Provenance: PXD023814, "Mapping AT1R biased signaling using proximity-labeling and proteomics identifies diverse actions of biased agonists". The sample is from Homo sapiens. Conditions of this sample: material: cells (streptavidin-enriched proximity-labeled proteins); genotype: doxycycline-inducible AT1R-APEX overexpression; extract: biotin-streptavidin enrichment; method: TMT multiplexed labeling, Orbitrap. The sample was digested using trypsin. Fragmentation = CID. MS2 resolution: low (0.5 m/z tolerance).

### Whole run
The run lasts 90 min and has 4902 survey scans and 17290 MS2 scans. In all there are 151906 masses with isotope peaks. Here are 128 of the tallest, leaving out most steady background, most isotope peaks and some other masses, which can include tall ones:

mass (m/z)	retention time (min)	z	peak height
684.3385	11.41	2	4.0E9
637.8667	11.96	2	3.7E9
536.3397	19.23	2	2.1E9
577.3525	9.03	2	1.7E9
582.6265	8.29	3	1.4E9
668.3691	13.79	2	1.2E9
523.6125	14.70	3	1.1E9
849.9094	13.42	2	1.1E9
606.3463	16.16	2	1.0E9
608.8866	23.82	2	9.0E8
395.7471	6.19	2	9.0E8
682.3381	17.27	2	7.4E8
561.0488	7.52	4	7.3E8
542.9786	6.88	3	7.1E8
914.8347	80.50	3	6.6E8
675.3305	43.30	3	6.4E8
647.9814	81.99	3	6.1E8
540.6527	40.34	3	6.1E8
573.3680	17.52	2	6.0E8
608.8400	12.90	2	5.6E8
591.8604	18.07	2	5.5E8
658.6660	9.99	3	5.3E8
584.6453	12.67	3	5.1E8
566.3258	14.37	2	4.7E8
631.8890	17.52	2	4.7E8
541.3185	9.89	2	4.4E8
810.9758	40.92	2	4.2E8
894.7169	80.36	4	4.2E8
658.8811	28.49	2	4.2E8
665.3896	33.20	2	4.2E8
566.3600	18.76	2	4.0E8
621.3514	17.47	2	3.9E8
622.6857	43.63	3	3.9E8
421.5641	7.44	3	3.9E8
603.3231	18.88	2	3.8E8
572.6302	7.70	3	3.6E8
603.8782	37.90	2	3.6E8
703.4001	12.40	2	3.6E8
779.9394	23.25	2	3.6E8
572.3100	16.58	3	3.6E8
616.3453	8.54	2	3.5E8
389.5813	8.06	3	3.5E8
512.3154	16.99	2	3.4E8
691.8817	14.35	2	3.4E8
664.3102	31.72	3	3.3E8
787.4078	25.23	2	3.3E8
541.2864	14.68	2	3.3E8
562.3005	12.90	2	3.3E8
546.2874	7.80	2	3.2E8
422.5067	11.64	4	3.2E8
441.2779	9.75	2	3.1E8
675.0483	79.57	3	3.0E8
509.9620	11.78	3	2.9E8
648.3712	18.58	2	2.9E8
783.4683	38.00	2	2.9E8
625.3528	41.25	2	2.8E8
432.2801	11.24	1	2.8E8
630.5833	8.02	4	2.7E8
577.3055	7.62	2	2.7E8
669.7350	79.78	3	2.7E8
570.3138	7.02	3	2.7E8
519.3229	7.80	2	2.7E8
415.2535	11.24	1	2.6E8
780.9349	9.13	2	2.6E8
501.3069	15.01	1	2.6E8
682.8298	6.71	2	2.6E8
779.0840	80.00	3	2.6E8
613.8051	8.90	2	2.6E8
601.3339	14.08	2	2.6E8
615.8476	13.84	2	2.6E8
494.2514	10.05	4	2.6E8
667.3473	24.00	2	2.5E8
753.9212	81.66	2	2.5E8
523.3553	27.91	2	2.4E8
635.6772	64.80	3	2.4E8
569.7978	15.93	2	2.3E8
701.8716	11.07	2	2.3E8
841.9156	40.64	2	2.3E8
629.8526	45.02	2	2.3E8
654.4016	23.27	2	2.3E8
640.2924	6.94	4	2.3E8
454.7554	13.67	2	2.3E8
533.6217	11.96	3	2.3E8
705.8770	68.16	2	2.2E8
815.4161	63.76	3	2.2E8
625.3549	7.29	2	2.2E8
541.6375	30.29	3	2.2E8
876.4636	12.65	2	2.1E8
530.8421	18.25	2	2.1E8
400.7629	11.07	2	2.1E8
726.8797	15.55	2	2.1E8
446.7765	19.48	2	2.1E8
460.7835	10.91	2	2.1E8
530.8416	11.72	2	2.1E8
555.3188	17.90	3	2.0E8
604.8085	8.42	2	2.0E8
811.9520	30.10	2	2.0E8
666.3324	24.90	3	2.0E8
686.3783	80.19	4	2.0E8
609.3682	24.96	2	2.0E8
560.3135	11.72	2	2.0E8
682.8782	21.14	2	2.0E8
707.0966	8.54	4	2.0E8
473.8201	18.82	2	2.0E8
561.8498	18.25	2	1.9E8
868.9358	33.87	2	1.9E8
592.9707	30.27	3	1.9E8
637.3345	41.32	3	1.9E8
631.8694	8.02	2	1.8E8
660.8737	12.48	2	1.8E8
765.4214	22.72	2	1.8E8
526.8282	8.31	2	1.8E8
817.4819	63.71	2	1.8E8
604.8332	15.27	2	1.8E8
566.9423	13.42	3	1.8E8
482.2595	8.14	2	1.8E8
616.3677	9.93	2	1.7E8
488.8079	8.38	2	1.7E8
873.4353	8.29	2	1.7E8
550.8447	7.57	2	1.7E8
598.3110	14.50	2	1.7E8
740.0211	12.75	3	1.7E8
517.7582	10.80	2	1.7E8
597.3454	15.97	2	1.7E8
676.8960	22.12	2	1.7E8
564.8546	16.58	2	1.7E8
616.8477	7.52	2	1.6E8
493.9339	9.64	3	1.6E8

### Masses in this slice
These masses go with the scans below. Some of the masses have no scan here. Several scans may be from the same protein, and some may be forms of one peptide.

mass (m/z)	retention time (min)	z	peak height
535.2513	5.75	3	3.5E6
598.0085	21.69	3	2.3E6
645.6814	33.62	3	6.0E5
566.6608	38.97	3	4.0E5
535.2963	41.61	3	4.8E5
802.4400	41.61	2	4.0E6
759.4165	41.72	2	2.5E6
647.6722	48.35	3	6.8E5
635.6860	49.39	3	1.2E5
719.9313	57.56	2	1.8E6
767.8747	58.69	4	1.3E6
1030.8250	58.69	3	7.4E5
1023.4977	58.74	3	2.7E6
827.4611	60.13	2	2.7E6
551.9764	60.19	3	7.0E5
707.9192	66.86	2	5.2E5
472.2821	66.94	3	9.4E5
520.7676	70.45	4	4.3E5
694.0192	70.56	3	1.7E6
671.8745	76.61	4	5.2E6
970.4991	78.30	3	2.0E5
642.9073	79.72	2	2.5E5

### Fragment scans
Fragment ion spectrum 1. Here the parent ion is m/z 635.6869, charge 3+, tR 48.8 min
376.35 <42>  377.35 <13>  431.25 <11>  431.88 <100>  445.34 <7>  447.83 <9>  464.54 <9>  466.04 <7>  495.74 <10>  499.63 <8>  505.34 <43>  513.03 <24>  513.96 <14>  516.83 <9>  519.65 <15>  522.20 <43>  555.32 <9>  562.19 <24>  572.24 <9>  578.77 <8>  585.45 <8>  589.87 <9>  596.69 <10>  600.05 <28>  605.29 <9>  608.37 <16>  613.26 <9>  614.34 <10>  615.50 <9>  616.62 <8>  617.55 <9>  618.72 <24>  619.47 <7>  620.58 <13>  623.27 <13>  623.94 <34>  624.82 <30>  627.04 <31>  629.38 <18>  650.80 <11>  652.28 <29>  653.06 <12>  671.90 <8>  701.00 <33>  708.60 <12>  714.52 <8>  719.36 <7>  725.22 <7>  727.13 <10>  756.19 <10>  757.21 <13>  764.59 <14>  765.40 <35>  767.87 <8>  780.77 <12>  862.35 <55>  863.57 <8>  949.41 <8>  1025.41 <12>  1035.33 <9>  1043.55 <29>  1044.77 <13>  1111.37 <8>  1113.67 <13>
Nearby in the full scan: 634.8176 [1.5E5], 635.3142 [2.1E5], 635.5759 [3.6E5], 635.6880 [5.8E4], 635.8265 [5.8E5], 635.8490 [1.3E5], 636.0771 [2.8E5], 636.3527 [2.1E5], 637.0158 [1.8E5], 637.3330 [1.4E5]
Top hit: (tmt)-IGNVNDNSPLFEK(tmt) (0.99)
Ion assignments: 376.35 -> y1; 505.34 -> y2; 652.28 -> y3; 765.40 -> y4; 862.35 -> y5; 431.88 -> y5²⁺; 949.41 -> y6; 589.87 -> y8²⁺; 613.26 -> b4; 1043.55 -> b8; 522.20 -> b8²⁺; 627.04 -> b10²⁺; 701.00 -> b11²⁺; 377.35 -> y1 isotope

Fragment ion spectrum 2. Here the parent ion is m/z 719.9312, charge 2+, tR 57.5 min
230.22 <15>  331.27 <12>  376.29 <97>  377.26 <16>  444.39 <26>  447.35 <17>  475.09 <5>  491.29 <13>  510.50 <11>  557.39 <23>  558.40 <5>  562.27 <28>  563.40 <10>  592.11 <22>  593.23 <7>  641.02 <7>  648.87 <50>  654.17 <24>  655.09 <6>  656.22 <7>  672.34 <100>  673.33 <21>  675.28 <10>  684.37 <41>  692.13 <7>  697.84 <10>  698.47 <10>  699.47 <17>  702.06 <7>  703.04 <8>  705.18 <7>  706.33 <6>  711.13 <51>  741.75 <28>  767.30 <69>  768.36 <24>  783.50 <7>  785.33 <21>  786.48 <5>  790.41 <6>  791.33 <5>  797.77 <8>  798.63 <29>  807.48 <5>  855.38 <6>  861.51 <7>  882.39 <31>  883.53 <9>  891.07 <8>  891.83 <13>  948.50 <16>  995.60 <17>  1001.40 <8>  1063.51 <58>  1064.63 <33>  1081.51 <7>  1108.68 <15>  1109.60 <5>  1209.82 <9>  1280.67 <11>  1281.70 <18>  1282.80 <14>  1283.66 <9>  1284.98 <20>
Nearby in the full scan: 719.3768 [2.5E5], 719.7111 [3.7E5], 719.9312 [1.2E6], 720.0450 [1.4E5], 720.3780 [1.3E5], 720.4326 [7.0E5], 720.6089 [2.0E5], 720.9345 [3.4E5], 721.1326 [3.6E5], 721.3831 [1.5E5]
Top hit: (tmt)-TLLDLYDK(tmt) (0.99)
Ion assignments: 376.29 -> y1; 491.29 -> y2; 654.17 -> y3; 767.30 -> y4; 882.39 -> y5; 995.60 -> y6; 1108.68 -> y7; 331.27 -> b1; 444.39 -> b2; 557.39 -> b3; 672.34 -> b4; 785.33 -> b5; 948.50 -> b6; 1063.51 -> b7; 711.13 -> prec-H2O²⁺; 377.26 -> y1 isotope; 558.40 -> b3 isotope; 655.09 -> y3 isotope; 673.33 -> b4 isotope; 768.36 -> y4 isotope; 786.48 -> b5 isotope; 883.53 -> y5 isotope; 1064.63 -> b7 isotope; 1109.60 -> y7 isotope

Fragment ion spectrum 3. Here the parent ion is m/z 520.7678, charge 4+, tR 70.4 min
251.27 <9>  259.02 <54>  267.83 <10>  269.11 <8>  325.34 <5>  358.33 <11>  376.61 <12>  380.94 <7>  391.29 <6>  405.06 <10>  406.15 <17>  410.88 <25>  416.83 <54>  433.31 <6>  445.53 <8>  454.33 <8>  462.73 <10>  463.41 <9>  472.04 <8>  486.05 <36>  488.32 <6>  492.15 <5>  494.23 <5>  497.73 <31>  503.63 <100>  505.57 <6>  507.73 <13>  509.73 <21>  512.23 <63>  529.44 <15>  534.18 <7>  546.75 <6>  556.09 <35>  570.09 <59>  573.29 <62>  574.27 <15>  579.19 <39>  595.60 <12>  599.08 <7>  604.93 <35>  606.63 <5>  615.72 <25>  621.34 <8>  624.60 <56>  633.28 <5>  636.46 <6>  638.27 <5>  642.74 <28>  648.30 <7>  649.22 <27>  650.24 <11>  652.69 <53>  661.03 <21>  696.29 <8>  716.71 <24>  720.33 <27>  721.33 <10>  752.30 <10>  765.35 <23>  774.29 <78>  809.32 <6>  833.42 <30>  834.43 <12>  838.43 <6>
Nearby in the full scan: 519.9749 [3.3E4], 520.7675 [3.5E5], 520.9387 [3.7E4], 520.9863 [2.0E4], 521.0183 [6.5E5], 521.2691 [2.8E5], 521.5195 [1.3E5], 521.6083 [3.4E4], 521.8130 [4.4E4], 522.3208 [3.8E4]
Top hit: (tmt)-DLDFLHSVFQDQHLH (0.99)
Ion assignments: 269.11 -> y2; 406.15 -> y3; 534.18 -> y4; 267.83 -> y4²⁺; 649.22 -> y5; 462.73 -> y7²⁺; 512.23 -> y8²⁺; 556.09 -> y9²⁺; 624.60 -> y10²⁺; 416.83 -> y10³⁺; 573.29 -> b3; 720.33 -> b4; 833.42 -> b5; 486.05 -> b6²⁺; 529.44 -> b7²⁺; 652.69 -> b9²⁺; 774.29 -> b11²⁺; 604.93 -> b13³⁺; 546.75 -> y9-H2O²⁺; 579.19 -> b8²⁺ or y14³⁺; 574.27 -> b3 isotope; 650.24 -> y5 isotope; 721.33 -> b4 isotope; 834.43 -> b5 isotope

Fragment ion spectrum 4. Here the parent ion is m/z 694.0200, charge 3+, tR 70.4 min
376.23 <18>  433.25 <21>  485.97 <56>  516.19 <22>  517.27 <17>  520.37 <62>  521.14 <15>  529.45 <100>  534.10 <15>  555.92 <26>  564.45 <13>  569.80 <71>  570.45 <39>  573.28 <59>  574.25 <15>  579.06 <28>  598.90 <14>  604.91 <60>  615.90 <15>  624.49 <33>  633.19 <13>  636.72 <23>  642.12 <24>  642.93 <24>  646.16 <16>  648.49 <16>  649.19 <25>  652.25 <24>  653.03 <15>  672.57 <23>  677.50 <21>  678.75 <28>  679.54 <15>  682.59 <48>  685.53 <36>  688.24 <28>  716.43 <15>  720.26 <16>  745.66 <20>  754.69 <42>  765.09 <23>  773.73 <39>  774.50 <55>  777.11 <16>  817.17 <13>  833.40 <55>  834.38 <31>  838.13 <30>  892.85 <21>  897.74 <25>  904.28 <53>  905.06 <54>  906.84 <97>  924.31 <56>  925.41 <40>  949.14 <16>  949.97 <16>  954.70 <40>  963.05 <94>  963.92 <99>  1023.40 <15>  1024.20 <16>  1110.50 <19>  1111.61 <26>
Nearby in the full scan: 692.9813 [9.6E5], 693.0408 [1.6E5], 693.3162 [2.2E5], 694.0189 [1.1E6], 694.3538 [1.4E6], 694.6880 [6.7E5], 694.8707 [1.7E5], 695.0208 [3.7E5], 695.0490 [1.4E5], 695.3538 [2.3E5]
The same neutral mass as scan 3, at another charge and at about the same time. The peaks in common include that scan's b6²⁺, b7²⁺, b9²⁺, b13³⁺, y4, y5, y9²⁺ and y10²⁺.
Top hit: (tmt)-DLDFLHSVFQDQHLH (0.99)
Ion assignments: 534.10 -> y4; 649.19 -> y5; 924.31 -> y7; 1023.40 -> y8; 1110.50 -> y9; 555.92 -> y9²⁺; 624.49 -> y10²⁺; 754.69 -> y12²⁺; 573.28 -> b3; 720.26 -> b4; 833.40 -> b5; 485.97 -> b6²⁺; 529.45 -> b7²⁺; 579.06 -> b8²⁺; 652.25 -> b9²⁺; 716.43 -> b10²⁺; 773.73 -> b11²⁺; 838.13 -> b12²⁺; 906.84 -> b13²⁺; 604.91 -> b13³⁺; 963.05 -> b14²⁺; 516.19 -> y4-H2O; 688.24 -> prec-H2O³⁺; 574.25 -> b3 isotope; 834.38 -> b5 isotope; 925.41 -> y7 isotope

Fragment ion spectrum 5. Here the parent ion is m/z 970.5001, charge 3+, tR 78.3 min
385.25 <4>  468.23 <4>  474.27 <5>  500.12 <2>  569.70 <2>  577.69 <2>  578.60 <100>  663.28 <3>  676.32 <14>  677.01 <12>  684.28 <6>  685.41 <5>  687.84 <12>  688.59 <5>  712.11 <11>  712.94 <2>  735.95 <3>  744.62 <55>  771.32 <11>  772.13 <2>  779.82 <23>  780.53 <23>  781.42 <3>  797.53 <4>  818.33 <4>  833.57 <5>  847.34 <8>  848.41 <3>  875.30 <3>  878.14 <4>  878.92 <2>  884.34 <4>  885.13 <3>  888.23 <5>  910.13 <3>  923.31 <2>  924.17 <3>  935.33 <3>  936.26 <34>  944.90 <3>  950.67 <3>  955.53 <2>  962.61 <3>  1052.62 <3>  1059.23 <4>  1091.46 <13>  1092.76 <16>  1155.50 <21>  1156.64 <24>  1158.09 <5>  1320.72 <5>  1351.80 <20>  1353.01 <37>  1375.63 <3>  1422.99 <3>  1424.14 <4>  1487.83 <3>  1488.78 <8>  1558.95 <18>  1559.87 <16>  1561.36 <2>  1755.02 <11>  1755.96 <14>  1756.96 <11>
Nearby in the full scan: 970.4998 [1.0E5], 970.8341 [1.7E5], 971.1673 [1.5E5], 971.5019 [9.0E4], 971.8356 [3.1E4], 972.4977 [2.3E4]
Top hit: (tmt)-EDPIYDEPEGLAPVPPQGLYDLPR (0.99)
Ion assignments: 385.25 -> y3; 500.12 -> y4; 663.28 -> y5; 833.57 -> y7; 1155.50 -> y10; 578.60 -> y10²⁺; 1351.80 -> y12; 676.32 -> y12²⁺; 712.11 -> y13²⁺; 910.13 -> y17²⁺; 474.27 -> b2; 684.28 -> b4; 847.34 -> b5; 962.61 -> b6; 1091.46 -> b7; 687.84 -> b10²⁺; 1487.83 -> b11; 744.62 -> b11²⁺; 1558.95 -> b12; 779.82 -> b12²⁺; 1755.02 -> b14; 878.14 -> b14²⁺; 771.32 -> b12-H2O²⁺ or b12-NH3²⁺; 848.41 -> b5 isotope; 1559.87 -> b12 isotope; 1755.96 -> b14 isotope

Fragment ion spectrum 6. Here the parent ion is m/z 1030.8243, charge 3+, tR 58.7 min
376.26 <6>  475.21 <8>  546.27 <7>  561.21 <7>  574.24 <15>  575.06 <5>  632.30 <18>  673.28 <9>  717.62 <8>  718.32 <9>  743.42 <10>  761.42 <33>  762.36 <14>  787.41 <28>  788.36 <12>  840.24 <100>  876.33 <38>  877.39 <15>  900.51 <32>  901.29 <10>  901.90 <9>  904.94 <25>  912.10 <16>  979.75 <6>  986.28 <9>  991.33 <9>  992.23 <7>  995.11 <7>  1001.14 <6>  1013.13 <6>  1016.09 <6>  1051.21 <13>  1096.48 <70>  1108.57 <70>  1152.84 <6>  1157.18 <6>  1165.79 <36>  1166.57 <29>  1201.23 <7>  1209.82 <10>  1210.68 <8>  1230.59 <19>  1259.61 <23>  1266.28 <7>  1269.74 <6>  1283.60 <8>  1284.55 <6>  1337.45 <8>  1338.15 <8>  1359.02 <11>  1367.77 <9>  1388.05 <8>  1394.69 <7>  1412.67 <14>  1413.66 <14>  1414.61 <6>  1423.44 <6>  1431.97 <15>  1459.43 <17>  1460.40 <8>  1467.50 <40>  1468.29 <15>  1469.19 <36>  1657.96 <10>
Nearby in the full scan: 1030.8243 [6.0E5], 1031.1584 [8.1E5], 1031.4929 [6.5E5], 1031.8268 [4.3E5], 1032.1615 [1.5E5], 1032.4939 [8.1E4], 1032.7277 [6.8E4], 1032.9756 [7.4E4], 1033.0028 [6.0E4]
Top hit: (tmt)-STGVVNIPAAEC(cam)LDEYEDDEAGQK(tmt) and a sodium ion in place of a proton (+21.982 Da), position not fixed by the fragments (0.90)
Ion assignments: 376.26 -> y1; 632.30 -> y4; 761.42 -> y5; 876.33 -> y6; 991.33 -> y7; 1283.60 -> y9; 1412.67 -> y10; 1152.84 -> y18²⁺; 1209.82 -> y19²⁺; 1337.45 -> y22²⁺; 1388.05 -> y23²⁺; 475.21 -> b3; 574.24 -> b4; 673.28 -> b5; 787.41 -> b6; 900.51 -> b7; 840.24 -> b14²⁺; 986.28 -> b16²⁺; 1165.79 -> b19²⁺; 743.42 -> y5-H2O; 1394.69 -> y10-H2O; 546.27 -> a4; 575.06 -> b4 isotope; 762.36 -> y5 isotope; 788.36 -> b6 isotope; 877.39 -> y6 isotope; 992.23 -> y7 isotope; 1284.55 -> y9 isotope; 1413.66 -> y10 isotope

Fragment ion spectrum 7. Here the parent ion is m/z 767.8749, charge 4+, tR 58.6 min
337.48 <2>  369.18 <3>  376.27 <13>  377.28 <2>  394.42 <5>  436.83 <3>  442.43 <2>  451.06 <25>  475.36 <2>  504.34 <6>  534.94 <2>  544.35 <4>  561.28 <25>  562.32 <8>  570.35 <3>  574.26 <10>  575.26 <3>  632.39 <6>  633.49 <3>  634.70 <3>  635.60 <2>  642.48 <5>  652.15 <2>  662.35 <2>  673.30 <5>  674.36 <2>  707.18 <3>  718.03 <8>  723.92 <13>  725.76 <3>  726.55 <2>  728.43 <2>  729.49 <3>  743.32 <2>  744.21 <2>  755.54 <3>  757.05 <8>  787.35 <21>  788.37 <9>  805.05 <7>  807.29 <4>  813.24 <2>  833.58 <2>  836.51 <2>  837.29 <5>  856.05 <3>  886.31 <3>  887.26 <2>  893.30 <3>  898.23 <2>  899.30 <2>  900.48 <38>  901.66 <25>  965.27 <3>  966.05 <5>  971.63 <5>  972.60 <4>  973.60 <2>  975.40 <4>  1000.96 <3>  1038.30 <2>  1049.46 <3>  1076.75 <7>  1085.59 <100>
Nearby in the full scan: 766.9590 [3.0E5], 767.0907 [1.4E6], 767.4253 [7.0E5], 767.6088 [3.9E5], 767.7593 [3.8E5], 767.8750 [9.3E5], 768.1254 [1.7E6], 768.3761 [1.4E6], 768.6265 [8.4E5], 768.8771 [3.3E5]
Against scan 6, this peptide measures about 21.98 Da lighter. The peaks in common include scan 6's b3, b4, b5, b6, b7, y1 and y4.
Top hit: (tmt)-STGVVNIPAAEC(cam)LDEYEDDEAGQK(tmt) (0.99)
Ion assignments: 376.27 -> y1; 504.34 -> y2; 561.28 -> y3; 632.39 -> y4; 1000.96 -> y15²⁺; 475.36 -> b3; 574.26 -> b4; 673.30 -> b5; 787.35 -> b6; 900.48 -> b7; 451.06 -> b7²⁺; 743.32 -> y5-H2O; 377.28 -> y1 isotope; 562.32 -> y3 isotope; 575.26 -> b4 isotope; 633.49 -> y4 isotope; 674.36 -> b5 isotope; 788.37 -> b6 isotope; 901.66 -> b7 isotope

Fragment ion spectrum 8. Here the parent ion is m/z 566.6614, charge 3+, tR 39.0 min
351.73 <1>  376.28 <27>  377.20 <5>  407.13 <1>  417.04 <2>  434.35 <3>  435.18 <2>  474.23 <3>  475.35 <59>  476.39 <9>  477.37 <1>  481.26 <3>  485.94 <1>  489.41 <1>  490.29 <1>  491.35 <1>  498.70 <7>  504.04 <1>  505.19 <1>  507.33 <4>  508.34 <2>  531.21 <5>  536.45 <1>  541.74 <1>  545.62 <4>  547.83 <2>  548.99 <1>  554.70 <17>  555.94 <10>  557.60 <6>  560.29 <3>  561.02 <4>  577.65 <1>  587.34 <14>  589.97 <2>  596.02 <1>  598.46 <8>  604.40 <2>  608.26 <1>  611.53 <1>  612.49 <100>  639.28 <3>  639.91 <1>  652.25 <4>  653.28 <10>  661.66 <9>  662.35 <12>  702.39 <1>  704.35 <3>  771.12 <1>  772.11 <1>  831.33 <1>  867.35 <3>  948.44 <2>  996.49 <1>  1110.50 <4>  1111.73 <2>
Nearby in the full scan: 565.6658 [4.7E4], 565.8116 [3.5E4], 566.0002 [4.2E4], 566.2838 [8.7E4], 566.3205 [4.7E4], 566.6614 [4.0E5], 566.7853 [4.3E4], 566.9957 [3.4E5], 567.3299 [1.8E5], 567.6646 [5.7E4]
Top hit: (tmt)-QAQFYENIVK(tmt) (0.98)
Ion assignments: 376.28 -> y1; 475.35 -> y2; 704.35 -> b4; 867.35 -> b5; 434.35 -> b5²⁺; 498.70 -> b6²⁺; 1110.50 -> b7; 612.49 -> b8²⁺; 653.28 -> b9-H2O²⁺ or b9-NH3²⁺; 661.66 -> b9²⁺ or y9-H2O²⁺; 377.20 -> y1 isotope; 476.39 -> y2 isotope

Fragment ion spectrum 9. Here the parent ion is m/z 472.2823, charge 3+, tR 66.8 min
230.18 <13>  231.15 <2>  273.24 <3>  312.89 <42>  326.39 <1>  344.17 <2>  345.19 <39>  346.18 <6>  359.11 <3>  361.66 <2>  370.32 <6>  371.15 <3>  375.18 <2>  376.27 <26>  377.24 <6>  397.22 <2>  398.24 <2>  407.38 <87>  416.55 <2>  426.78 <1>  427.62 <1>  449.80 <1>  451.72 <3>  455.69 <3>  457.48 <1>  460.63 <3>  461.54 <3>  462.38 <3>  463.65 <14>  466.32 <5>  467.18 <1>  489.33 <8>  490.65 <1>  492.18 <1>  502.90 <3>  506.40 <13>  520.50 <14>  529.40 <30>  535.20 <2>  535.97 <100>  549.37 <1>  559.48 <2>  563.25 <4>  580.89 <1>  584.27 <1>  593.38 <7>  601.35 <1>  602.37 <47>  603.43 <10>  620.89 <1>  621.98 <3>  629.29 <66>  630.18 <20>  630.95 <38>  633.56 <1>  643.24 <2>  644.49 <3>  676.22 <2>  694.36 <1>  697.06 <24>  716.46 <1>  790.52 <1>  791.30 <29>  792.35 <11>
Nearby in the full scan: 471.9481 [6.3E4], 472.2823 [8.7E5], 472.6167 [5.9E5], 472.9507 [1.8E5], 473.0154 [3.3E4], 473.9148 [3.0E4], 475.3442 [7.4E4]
Top hit: (tmt)-DFAIDIIK(tmt) plus a sodium ion in place of a proton (+21.982 Da), site not determined (0.90)
Ion assignments: 376.27 -> y1; 489.33 -> y2; 602.37 -> y3; 370.32 -> y4²⁺; 535.97 -> y7²⁺; 345.19 -> b1; 563.25 -> b3; 407.38 -> b5²⁺; 463.65 -> b6²⁺; 520.50 -> b7²⁺; 535.20 -> a3; 377.24 -> y1 isotope; 603.43 -> y3 isotope

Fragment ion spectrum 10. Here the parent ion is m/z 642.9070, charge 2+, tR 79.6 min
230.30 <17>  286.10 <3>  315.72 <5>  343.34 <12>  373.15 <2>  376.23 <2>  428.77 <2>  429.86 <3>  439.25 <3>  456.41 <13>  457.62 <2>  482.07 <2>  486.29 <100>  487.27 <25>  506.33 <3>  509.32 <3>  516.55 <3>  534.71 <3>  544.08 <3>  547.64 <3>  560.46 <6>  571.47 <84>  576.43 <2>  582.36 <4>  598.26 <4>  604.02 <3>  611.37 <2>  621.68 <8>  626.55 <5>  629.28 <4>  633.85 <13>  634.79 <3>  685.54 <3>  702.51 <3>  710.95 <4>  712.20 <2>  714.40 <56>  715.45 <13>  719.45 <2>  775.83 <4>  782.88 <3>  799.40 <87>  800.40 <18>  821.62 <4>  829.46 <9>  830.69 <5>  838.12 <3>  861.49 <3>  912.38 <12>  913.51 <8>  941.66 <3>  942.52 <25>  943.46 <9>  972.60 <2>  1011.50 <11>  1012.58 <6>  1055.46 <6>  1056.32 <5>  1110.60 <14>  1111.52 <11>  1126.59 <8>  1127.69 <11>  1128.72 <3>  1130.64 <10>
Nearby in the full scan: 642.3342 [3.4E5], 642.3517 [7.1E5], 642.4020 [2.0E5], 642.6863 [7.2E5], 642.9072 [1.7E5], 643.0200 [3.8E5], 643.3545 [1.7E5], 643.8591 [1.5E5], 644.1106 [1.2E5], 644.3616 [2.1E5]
Top hit: (tmt)-ILDLDLVVR (0.99)
Ion assignments: 373.15 -> y3; 486.29 -> y4; 714.40 -> y6; 829.46 -> y7; 942.52 -> y8; 343.34 -> b1; 456.41 -> b2; 571.47 -> b3; 799.40 -> b5; 912.38 -> b6; 1011.50 -> b7; 1110.60 -> b8; 633.85 -> prec-H2O²⁺; 487.27 -> y4 isotope; 715.45 -> y6 isotope; 800.40 -> b5 isotope; 913.51 -> b6 isotope; 943.46 -> y8 isotope; 1012.58 -> b7 isotope; 1111.52 -> b8 isotope

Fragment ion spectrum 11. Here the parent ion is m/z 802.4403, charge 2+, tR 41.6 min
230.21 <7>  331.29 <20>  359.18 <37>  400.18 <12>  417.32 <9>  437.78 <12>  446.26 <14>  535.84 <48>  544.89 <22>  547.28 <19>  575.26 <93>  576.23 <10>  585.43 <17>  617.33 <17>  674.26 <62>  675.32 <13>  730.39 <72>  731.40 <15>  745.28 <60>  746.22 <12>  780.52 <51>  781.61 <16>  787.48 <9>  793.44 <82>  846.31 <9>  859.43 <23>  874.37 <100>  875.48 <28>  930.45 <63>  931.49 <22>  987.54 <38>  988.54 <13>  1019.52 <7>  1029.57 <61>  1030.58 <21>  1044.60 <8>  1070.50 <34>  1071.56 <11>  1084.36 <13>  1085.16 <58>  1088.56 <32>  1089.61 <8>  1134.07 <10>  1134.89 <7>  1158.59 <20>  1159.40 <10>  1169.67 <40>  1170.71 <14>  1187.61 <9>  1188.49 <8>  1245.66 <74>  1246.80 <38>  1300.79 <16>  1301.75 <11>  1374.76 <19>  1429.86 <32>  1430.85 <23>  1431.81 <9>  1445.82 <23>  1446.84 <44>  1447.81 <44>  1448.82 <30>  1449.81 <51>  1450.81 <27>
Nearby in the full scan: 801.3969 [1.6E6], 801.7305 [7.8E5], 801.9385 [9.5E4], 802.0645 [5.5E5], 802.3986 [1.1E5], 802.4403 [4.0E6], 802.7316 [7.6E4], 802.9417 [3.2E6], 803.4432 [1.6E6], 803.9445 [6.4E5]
Top hit: (tmt)-ESEVAELTVLER (0.99)
Ion assignments: 417.32 -> y3; 617.33 -> y5; 730.39 -> y6; 859.43 -> y7; 930.45 -> y8; 1029.57 -> y9; 1158.59 -> y10; 1245.66 -> y11; 359.18 -> b1; 446.26 -> b2; 575.26 -> b3; 674.26 -> b4; 745.28 -> b5; 874.37 -> b6; 987.54 -> b7; 1088.56 -> b8; 1187.61 -> b9; 1300.79 -> b10; 1429.86 -> b11; 400.18 -> y3-NH3; 1070.50 -> b8-H2O; 331.29 -> a1; 547.28 -> a3; 793.44 -> prec-H2O²⁺; 576.23 -> b3 isotope; 675.32 -> b4 isotope; 731.40 -> y6 isotope; 746.22 -> b5 isotope; 875.48 -> b6 isotope; 931.49 -> y8 isotope; 988.54 -> b7 isotope; 1030.58 -> y9 isotope; 1071.56 -> b8-H2O isotope; 1089.61 -> b8 isotope; 1159.40 -> y10 isotope; 1188.49 -> b9 isotope; 1246.80 -> y11 isotope; 1301.75 -> b10 isotope; 1430.85 -> b11 isotope

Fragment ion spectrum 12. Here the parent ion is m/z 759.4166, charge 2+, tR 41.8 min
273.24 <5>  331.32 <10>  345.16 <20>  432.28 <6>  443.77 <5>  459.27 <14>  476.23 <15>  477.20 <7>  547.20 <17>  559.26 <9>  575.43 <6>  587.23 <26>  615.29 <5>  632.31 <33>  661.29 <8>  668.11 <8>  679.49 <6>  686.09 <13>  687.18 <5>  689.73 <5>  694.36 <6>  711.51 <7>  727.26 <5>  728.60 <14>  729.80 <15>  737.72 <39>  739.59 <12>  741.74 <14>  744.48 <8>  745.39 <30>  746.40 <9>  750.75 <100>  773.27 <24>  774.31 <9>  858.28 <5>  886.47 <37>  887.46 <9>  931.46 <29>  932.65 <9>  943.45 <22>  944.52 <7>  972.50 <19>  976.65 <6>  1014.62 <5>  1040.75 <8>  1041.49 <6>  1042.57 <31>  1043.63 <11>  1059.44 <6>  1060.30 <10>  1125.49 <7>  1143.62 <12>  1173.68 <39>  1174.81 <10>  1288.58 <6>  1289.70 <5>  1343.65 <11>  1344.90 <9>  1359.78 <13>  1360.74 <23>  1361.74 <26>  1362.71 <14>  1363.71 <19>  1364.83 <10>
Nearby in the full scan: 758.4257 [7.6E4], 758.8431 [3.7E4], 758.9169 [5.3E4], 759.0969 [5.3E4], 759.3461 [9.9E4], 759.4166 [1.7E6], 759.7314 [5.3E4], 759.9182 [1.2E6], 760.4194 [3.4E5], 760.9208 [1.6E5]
Top hit: (tmt)-DNQWLGVTLSR (0.99)
Ion assignments: 476.23 -> y4; 575.43 -> y5; 632.31 -> y6; 745.39 -> y7; 931.46 -> y8; 1059.44 -> y9; 1173.68 -> y10; 345.16 -> b1; 459.27 -> b2; 587.23 -> b3; 773.27 -> b4; 886.47 -> b5; 943.45 -> b6; 1042.57 -> b7; 1143.62 -> b8; 1343.65 -> b10; 615.29 -> y6-NH3; 727.26 -> y7-H2O; 1041.49 -> y9-H2O; 1125.49 -> b8-H2O; 559.26 -> a3; 750.75 -> prec-H2O²⁺; 477.20 -> y4 isotope; 746.40 -> y7 isotope; 774.31 -> b4 isotope; 887.46 -> b5 isotope; 932.65 -> y8 isotope; 944.52 -> b6 isotope; 1043.63 -> b7 isotope; 1174.81 -> y10 isotope

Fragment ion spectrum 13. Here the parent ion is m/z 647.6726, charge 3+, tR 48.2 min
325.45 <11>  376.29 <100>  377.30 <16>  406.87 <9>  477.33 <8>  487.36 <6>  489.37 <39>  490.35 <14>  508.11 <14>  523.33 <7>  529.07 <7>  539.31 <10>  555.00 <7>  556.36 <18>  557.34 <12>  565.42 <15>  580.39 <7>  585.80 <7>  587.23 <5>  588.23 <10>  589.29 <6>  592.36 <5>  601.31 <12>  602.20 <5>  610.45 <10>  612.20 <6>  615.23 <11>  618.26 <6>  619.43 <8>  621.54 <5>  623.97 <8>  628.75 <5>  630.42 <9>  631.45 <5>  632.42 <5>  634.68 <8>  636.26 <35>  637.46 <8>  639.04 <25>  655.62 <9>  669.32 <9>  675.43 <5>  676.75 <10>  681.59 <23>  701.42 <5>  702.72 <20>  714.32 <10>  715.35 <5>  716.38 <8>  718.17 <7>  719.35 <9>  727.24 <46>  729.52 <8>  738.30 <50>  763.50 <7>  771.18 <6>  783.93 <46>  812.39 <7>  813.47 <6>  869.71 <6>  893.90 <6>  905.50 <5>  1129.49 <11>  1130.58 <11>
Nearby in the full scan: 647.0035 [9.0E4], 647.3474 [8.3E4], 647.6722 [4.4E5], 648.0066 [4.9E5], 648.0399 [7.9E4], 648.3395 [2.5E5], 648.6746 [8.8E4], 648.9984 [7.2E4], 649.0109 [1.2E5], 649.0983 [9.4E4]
Top hit: (tmt)-EIELGNEDYC(cam)IK(tmt) (0.99)
Ion assignments: 376.29 -> y1; 489.37 -> y2; 325.45 -> y3²⁺; 812.39 -> y4; 406.87 -> y4²⁺; 585.80 -> y7²⁺; 601.31 -> b3; 714.32 -> b4; 508.11 -> b7²⁺; 1129.49 -> b8; 565.42 -> b8²⁺; 727.24 -> b10²⁺; 632.42 -> y3-NH3; 556.36 -> b8-H2O²⁺; 377.30 -> y1 isotope; 490.35 -> y2 isotope; 602.20 -> b3 isotope; 715.35 -> b4 isotope

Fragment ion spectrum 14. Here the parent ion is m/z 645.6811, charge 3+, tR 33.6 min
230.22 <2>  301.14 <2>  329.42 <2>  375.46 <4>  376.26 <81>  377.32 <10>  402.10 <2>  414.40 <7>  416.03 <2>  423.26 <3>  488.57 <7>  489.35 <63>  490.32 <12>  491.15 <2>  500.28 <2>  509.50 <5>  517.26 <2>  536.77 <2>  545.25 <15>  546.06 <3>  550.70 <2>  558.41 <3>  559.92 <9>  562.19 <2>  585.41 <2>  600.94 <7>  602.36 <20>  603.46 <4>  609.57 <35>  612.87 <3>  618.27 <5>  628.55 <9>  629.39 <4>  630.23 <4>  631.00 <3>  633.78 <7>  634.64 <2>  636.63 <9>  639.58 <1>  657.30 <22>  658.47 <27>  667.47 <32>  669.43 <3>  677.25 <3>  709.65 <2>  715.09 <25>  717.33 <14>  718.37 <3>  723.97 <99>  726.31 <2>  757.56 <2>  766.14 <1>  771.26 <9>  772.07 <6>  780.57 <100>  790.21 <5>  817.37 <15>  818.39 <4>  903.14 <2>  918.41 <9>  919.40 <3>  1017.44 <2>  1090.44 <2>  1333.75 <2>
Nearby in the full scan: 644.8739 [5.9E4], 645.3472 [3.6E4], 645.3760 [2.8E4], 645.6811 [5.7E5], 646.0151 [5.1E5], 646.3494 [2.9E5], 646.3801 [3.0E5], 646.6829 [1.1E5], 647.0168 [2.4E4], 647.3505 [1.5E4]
Top hit: (tmt)-MAGIGTGEASLGGGGGGK(tmt) (0.30); (tmt)-VTGDDSMRMSHLK(tmt) (0.05)
Another sequence also explains some of the peaks.
Ion assignments under the best match: 376.26 -> y1; 490.32 -> y3; 559.92 -> y11²⁺; 1333.75 -> y14; 667.47 -> y14²⁺; 723.97 -> y15²⁺; 489.35 -> b3; 602.36 -> b4; 817.37 -> b7; 1017.44 -> b9; 509.50 -> b9²⁺; 609.57 -> b11²⁺; 780.57 -> b17²⁺; 658.47 -> y14-H2O²⁺; 657.30 -> b13-H2O²⁺; 771.26 -> b17-H2O²⁺; 715.09 -> y15-H2O²⁺ or b15-NH3²⁺; 918.41 -> y9 or a8; 377.32 -> y1 isotope; 491.15 -> y3 isotope; 603.46 -> b4 isotope; 818.39 -> b7 isotope

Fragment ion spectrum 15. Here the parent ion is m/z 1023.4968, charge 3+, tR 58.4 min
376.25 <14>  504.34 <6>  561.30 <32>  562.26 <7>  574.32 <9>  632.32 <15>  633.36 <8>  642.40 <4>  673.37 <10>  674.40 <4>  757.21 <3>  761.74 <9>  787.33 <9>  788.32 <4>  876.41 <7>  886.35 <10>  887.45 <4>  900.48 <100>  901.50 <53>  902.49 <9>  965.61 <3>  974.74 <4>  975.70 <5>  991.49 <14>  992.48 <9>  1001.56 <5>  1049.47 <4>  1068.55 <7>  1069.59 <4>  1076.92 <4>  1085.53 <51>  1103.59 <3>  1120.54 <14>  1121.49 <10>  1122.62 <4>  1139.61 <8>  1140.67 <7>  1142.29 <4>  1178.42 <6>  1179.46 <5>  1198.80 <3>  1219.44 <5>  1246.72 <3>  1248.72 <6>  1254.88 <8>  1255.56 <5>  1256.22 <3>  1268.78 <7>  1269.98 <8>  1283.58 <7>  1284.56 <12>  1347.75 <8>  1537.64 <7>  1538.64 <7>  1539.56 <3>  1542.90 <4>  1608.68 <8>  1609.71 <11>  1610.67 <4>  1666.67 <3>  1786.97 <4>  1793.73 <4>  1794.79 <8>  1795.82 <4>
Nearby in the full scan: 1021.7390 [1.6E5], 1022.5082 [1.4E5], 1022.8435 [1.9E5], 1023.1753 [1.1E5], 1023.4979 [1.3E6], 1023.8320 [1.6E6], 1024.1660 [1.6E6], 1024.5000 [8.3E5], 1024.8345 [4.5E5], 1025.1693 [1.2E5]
Same neutral mass as scan 7, in a different charge state and at about the same time. The peaks in common include scan 7's b4, b5, b6, b7, y1, y2, y3 and y4.
Top hit: (tmt)-STGVVNIPAAEC(cam)LDEYEDDEAGQK(tmt) (0.99)
Ion assignments: 376.25 -> y1; 504.34 -> y2; 561.30 -> y3; 632.32 -> y4; 876.41 -> y6; 991.49 -> y7; 1120.54 -> y8; 1283.58 -> y9; 642.40 -> y9²⁺; 965.61 -> y14²⁺; 1198.80 -> y19²⁺; 574.32 -> b4; 673.37 -> b5; 787.33 -> b6; 900.48 -> b7; 1068.55 -> b9; 1139.61 -> b10; 1268.78 -> b11; 1254.88 -> b21²⁺; 562.26 -> y3 isotope; 633.36 -> y4 isotope; 674.40 -> b5 isotope; 788.32 -> b6 isotope; 901.50 -> b7 isotope; 992.48 -> y7 isotope; 1069.59 -> b9 isotope; 1121.49 -> y8 isotope; 1140.67 -> b10 isotope

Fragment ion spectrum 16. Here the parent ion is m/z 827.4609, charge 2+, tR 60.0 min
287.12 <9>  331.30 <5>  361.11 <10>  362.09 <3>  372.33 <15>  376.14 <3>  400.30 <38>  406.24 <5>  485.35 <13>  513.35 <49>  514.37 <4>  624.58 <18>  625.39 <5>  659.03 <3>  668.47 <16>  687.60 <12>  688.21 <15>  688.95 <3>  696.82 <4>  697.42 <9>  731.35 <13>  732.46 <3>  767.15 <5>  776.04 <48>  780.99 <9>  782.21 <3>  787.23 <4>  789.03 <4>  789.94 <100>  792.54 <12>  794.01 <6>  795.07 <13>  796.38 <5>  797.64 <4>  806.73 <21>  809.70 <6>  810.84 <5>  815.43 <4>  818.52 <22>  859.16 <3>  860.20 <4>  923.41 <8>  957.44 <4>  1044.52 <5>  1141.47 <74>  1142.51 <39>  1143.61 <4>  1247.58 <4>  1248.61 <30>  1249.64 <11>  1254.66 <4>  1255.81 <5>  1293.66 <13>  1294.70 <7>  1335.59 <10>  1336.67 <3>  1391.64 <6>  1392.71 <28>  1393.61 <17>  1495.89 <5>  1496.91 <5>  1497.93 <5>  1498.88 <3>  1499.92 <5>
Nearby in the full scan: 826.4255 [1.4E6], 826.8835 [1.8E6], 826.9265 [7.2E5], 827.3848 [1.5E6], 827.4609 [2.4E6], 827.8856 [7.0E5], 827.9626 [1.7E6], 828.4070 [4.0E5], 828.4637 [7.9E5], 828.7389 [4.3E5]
Top hit: (tmt)-GLIPSPELQEWR (0.99)
Ion assignments: 361.11 -> y2; 731.35 -> y5; 957.44 -> y7; 1044.52 -> y8; 1141.47 -> y9; 1254.66 -> y10; 287.12 -> b1; 400.30 -> b2; 513.35 -> b3; 697.42 -> b5; 923.41 -> b7; 1293.66 -> b10; 372.33 -> a2; 485.35 -> a3; 818.52 -> prec-H2O²⁺; 362.09 -> y2 isotope; 514.37 -> b3 isotope; 732.46 -> y5 isotope; 1142.51 -> y9 isotope; 1294.70 -> b10 isotope

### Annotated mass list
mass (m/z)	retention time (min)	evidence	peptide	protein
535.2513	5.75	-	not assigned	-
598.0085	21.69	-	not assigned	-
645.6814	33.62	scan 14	(tmt)-MAGIGTGEASLGGGGGGK(tmt) (only a guess)	-
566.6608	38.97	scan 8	(tmt)-QAQFYENIVK(tmt)	DOCK1
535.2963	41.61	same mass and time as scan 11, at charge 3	(tmt)-ESEVAELTVLER	ROBO1
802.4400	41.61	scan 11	(tmt)-ESEVAELTVLER	ROBO1
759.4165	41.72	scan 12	(tmt)-DNQWLGVTLSR	ITGA4
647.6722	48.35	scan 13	(tmt)-EIELGNEDYC(cam)IK(tmt)	BUB1B
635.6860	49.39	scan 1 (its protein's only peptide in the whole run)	(tmt)-IGNVNDNSPLFEK(tmt)	FAT3 (rests on one peptide)
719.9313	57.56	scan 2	(tmt)-TLLDLYDK(tmt)	CASK
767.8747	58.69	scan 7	(tmt)-STGVVNIPAAEC(cam)LDEYEDDEAGQK(tmt)	PAWR
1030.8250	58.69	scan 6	(tmt)-STGVVNIPAAEC(cam)LDEYEDDEAGQK(tmt) + a sodium ion in place of a proton (+21.982 Da) (site open)	PAWR
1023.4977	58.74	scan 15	(tmt)-STGVVNIPAAEC(cam)LDEYEDDEAGQK(tmt)	PAWR
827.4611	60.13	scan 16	(tmt)-GLIPSPELQEWR	CASK (or a close relative)
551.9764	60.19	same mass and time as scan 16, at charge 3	(tmt)-GLIPSPELQEWR	CASK (or a close relative)
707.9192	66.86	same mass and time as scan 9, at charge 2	(tmt)-DFAIDIIK(tmt) plus a sodium ion in place of a proton (+21.982 Da), site not determined	PPA1
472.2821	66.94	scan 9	(tmt)-DFAIDIIK(tmt) + a sodium ion in place of a proton (+21.982 Da) (site open)	PPA1
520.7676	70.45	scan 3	(tmt)-DLDFLHSVFQDQHLH	CASK
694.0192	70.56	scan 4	(tmt)-DLDFLHSVFQDQHLH	CASK
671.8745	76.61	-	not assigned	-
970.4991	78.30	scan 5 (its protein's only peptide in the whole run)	(tmt)-EDPIYDEPEGLAPVPPQGLYDLPR	DOK1 (rests on one peptide)
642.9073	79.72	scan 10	(tmt)-ILDLDLVVR	DOCK1

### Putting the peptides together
- Scans 2, 3, 4 and 16: 3 peptides of Peripheral plasma membrane protein CASK (CASK, O14936). These scans cover residues 367-389 and 670-681 of its 926 residues. 1 of the peptides could also come from a close relative.
- Scans 8 and 10: 2 peptides of Dedicator of cytokinesis protein 1 (DOCK1, Q14185). These scans cover residues 159-167 and 1321-1330 of its 1865 residues.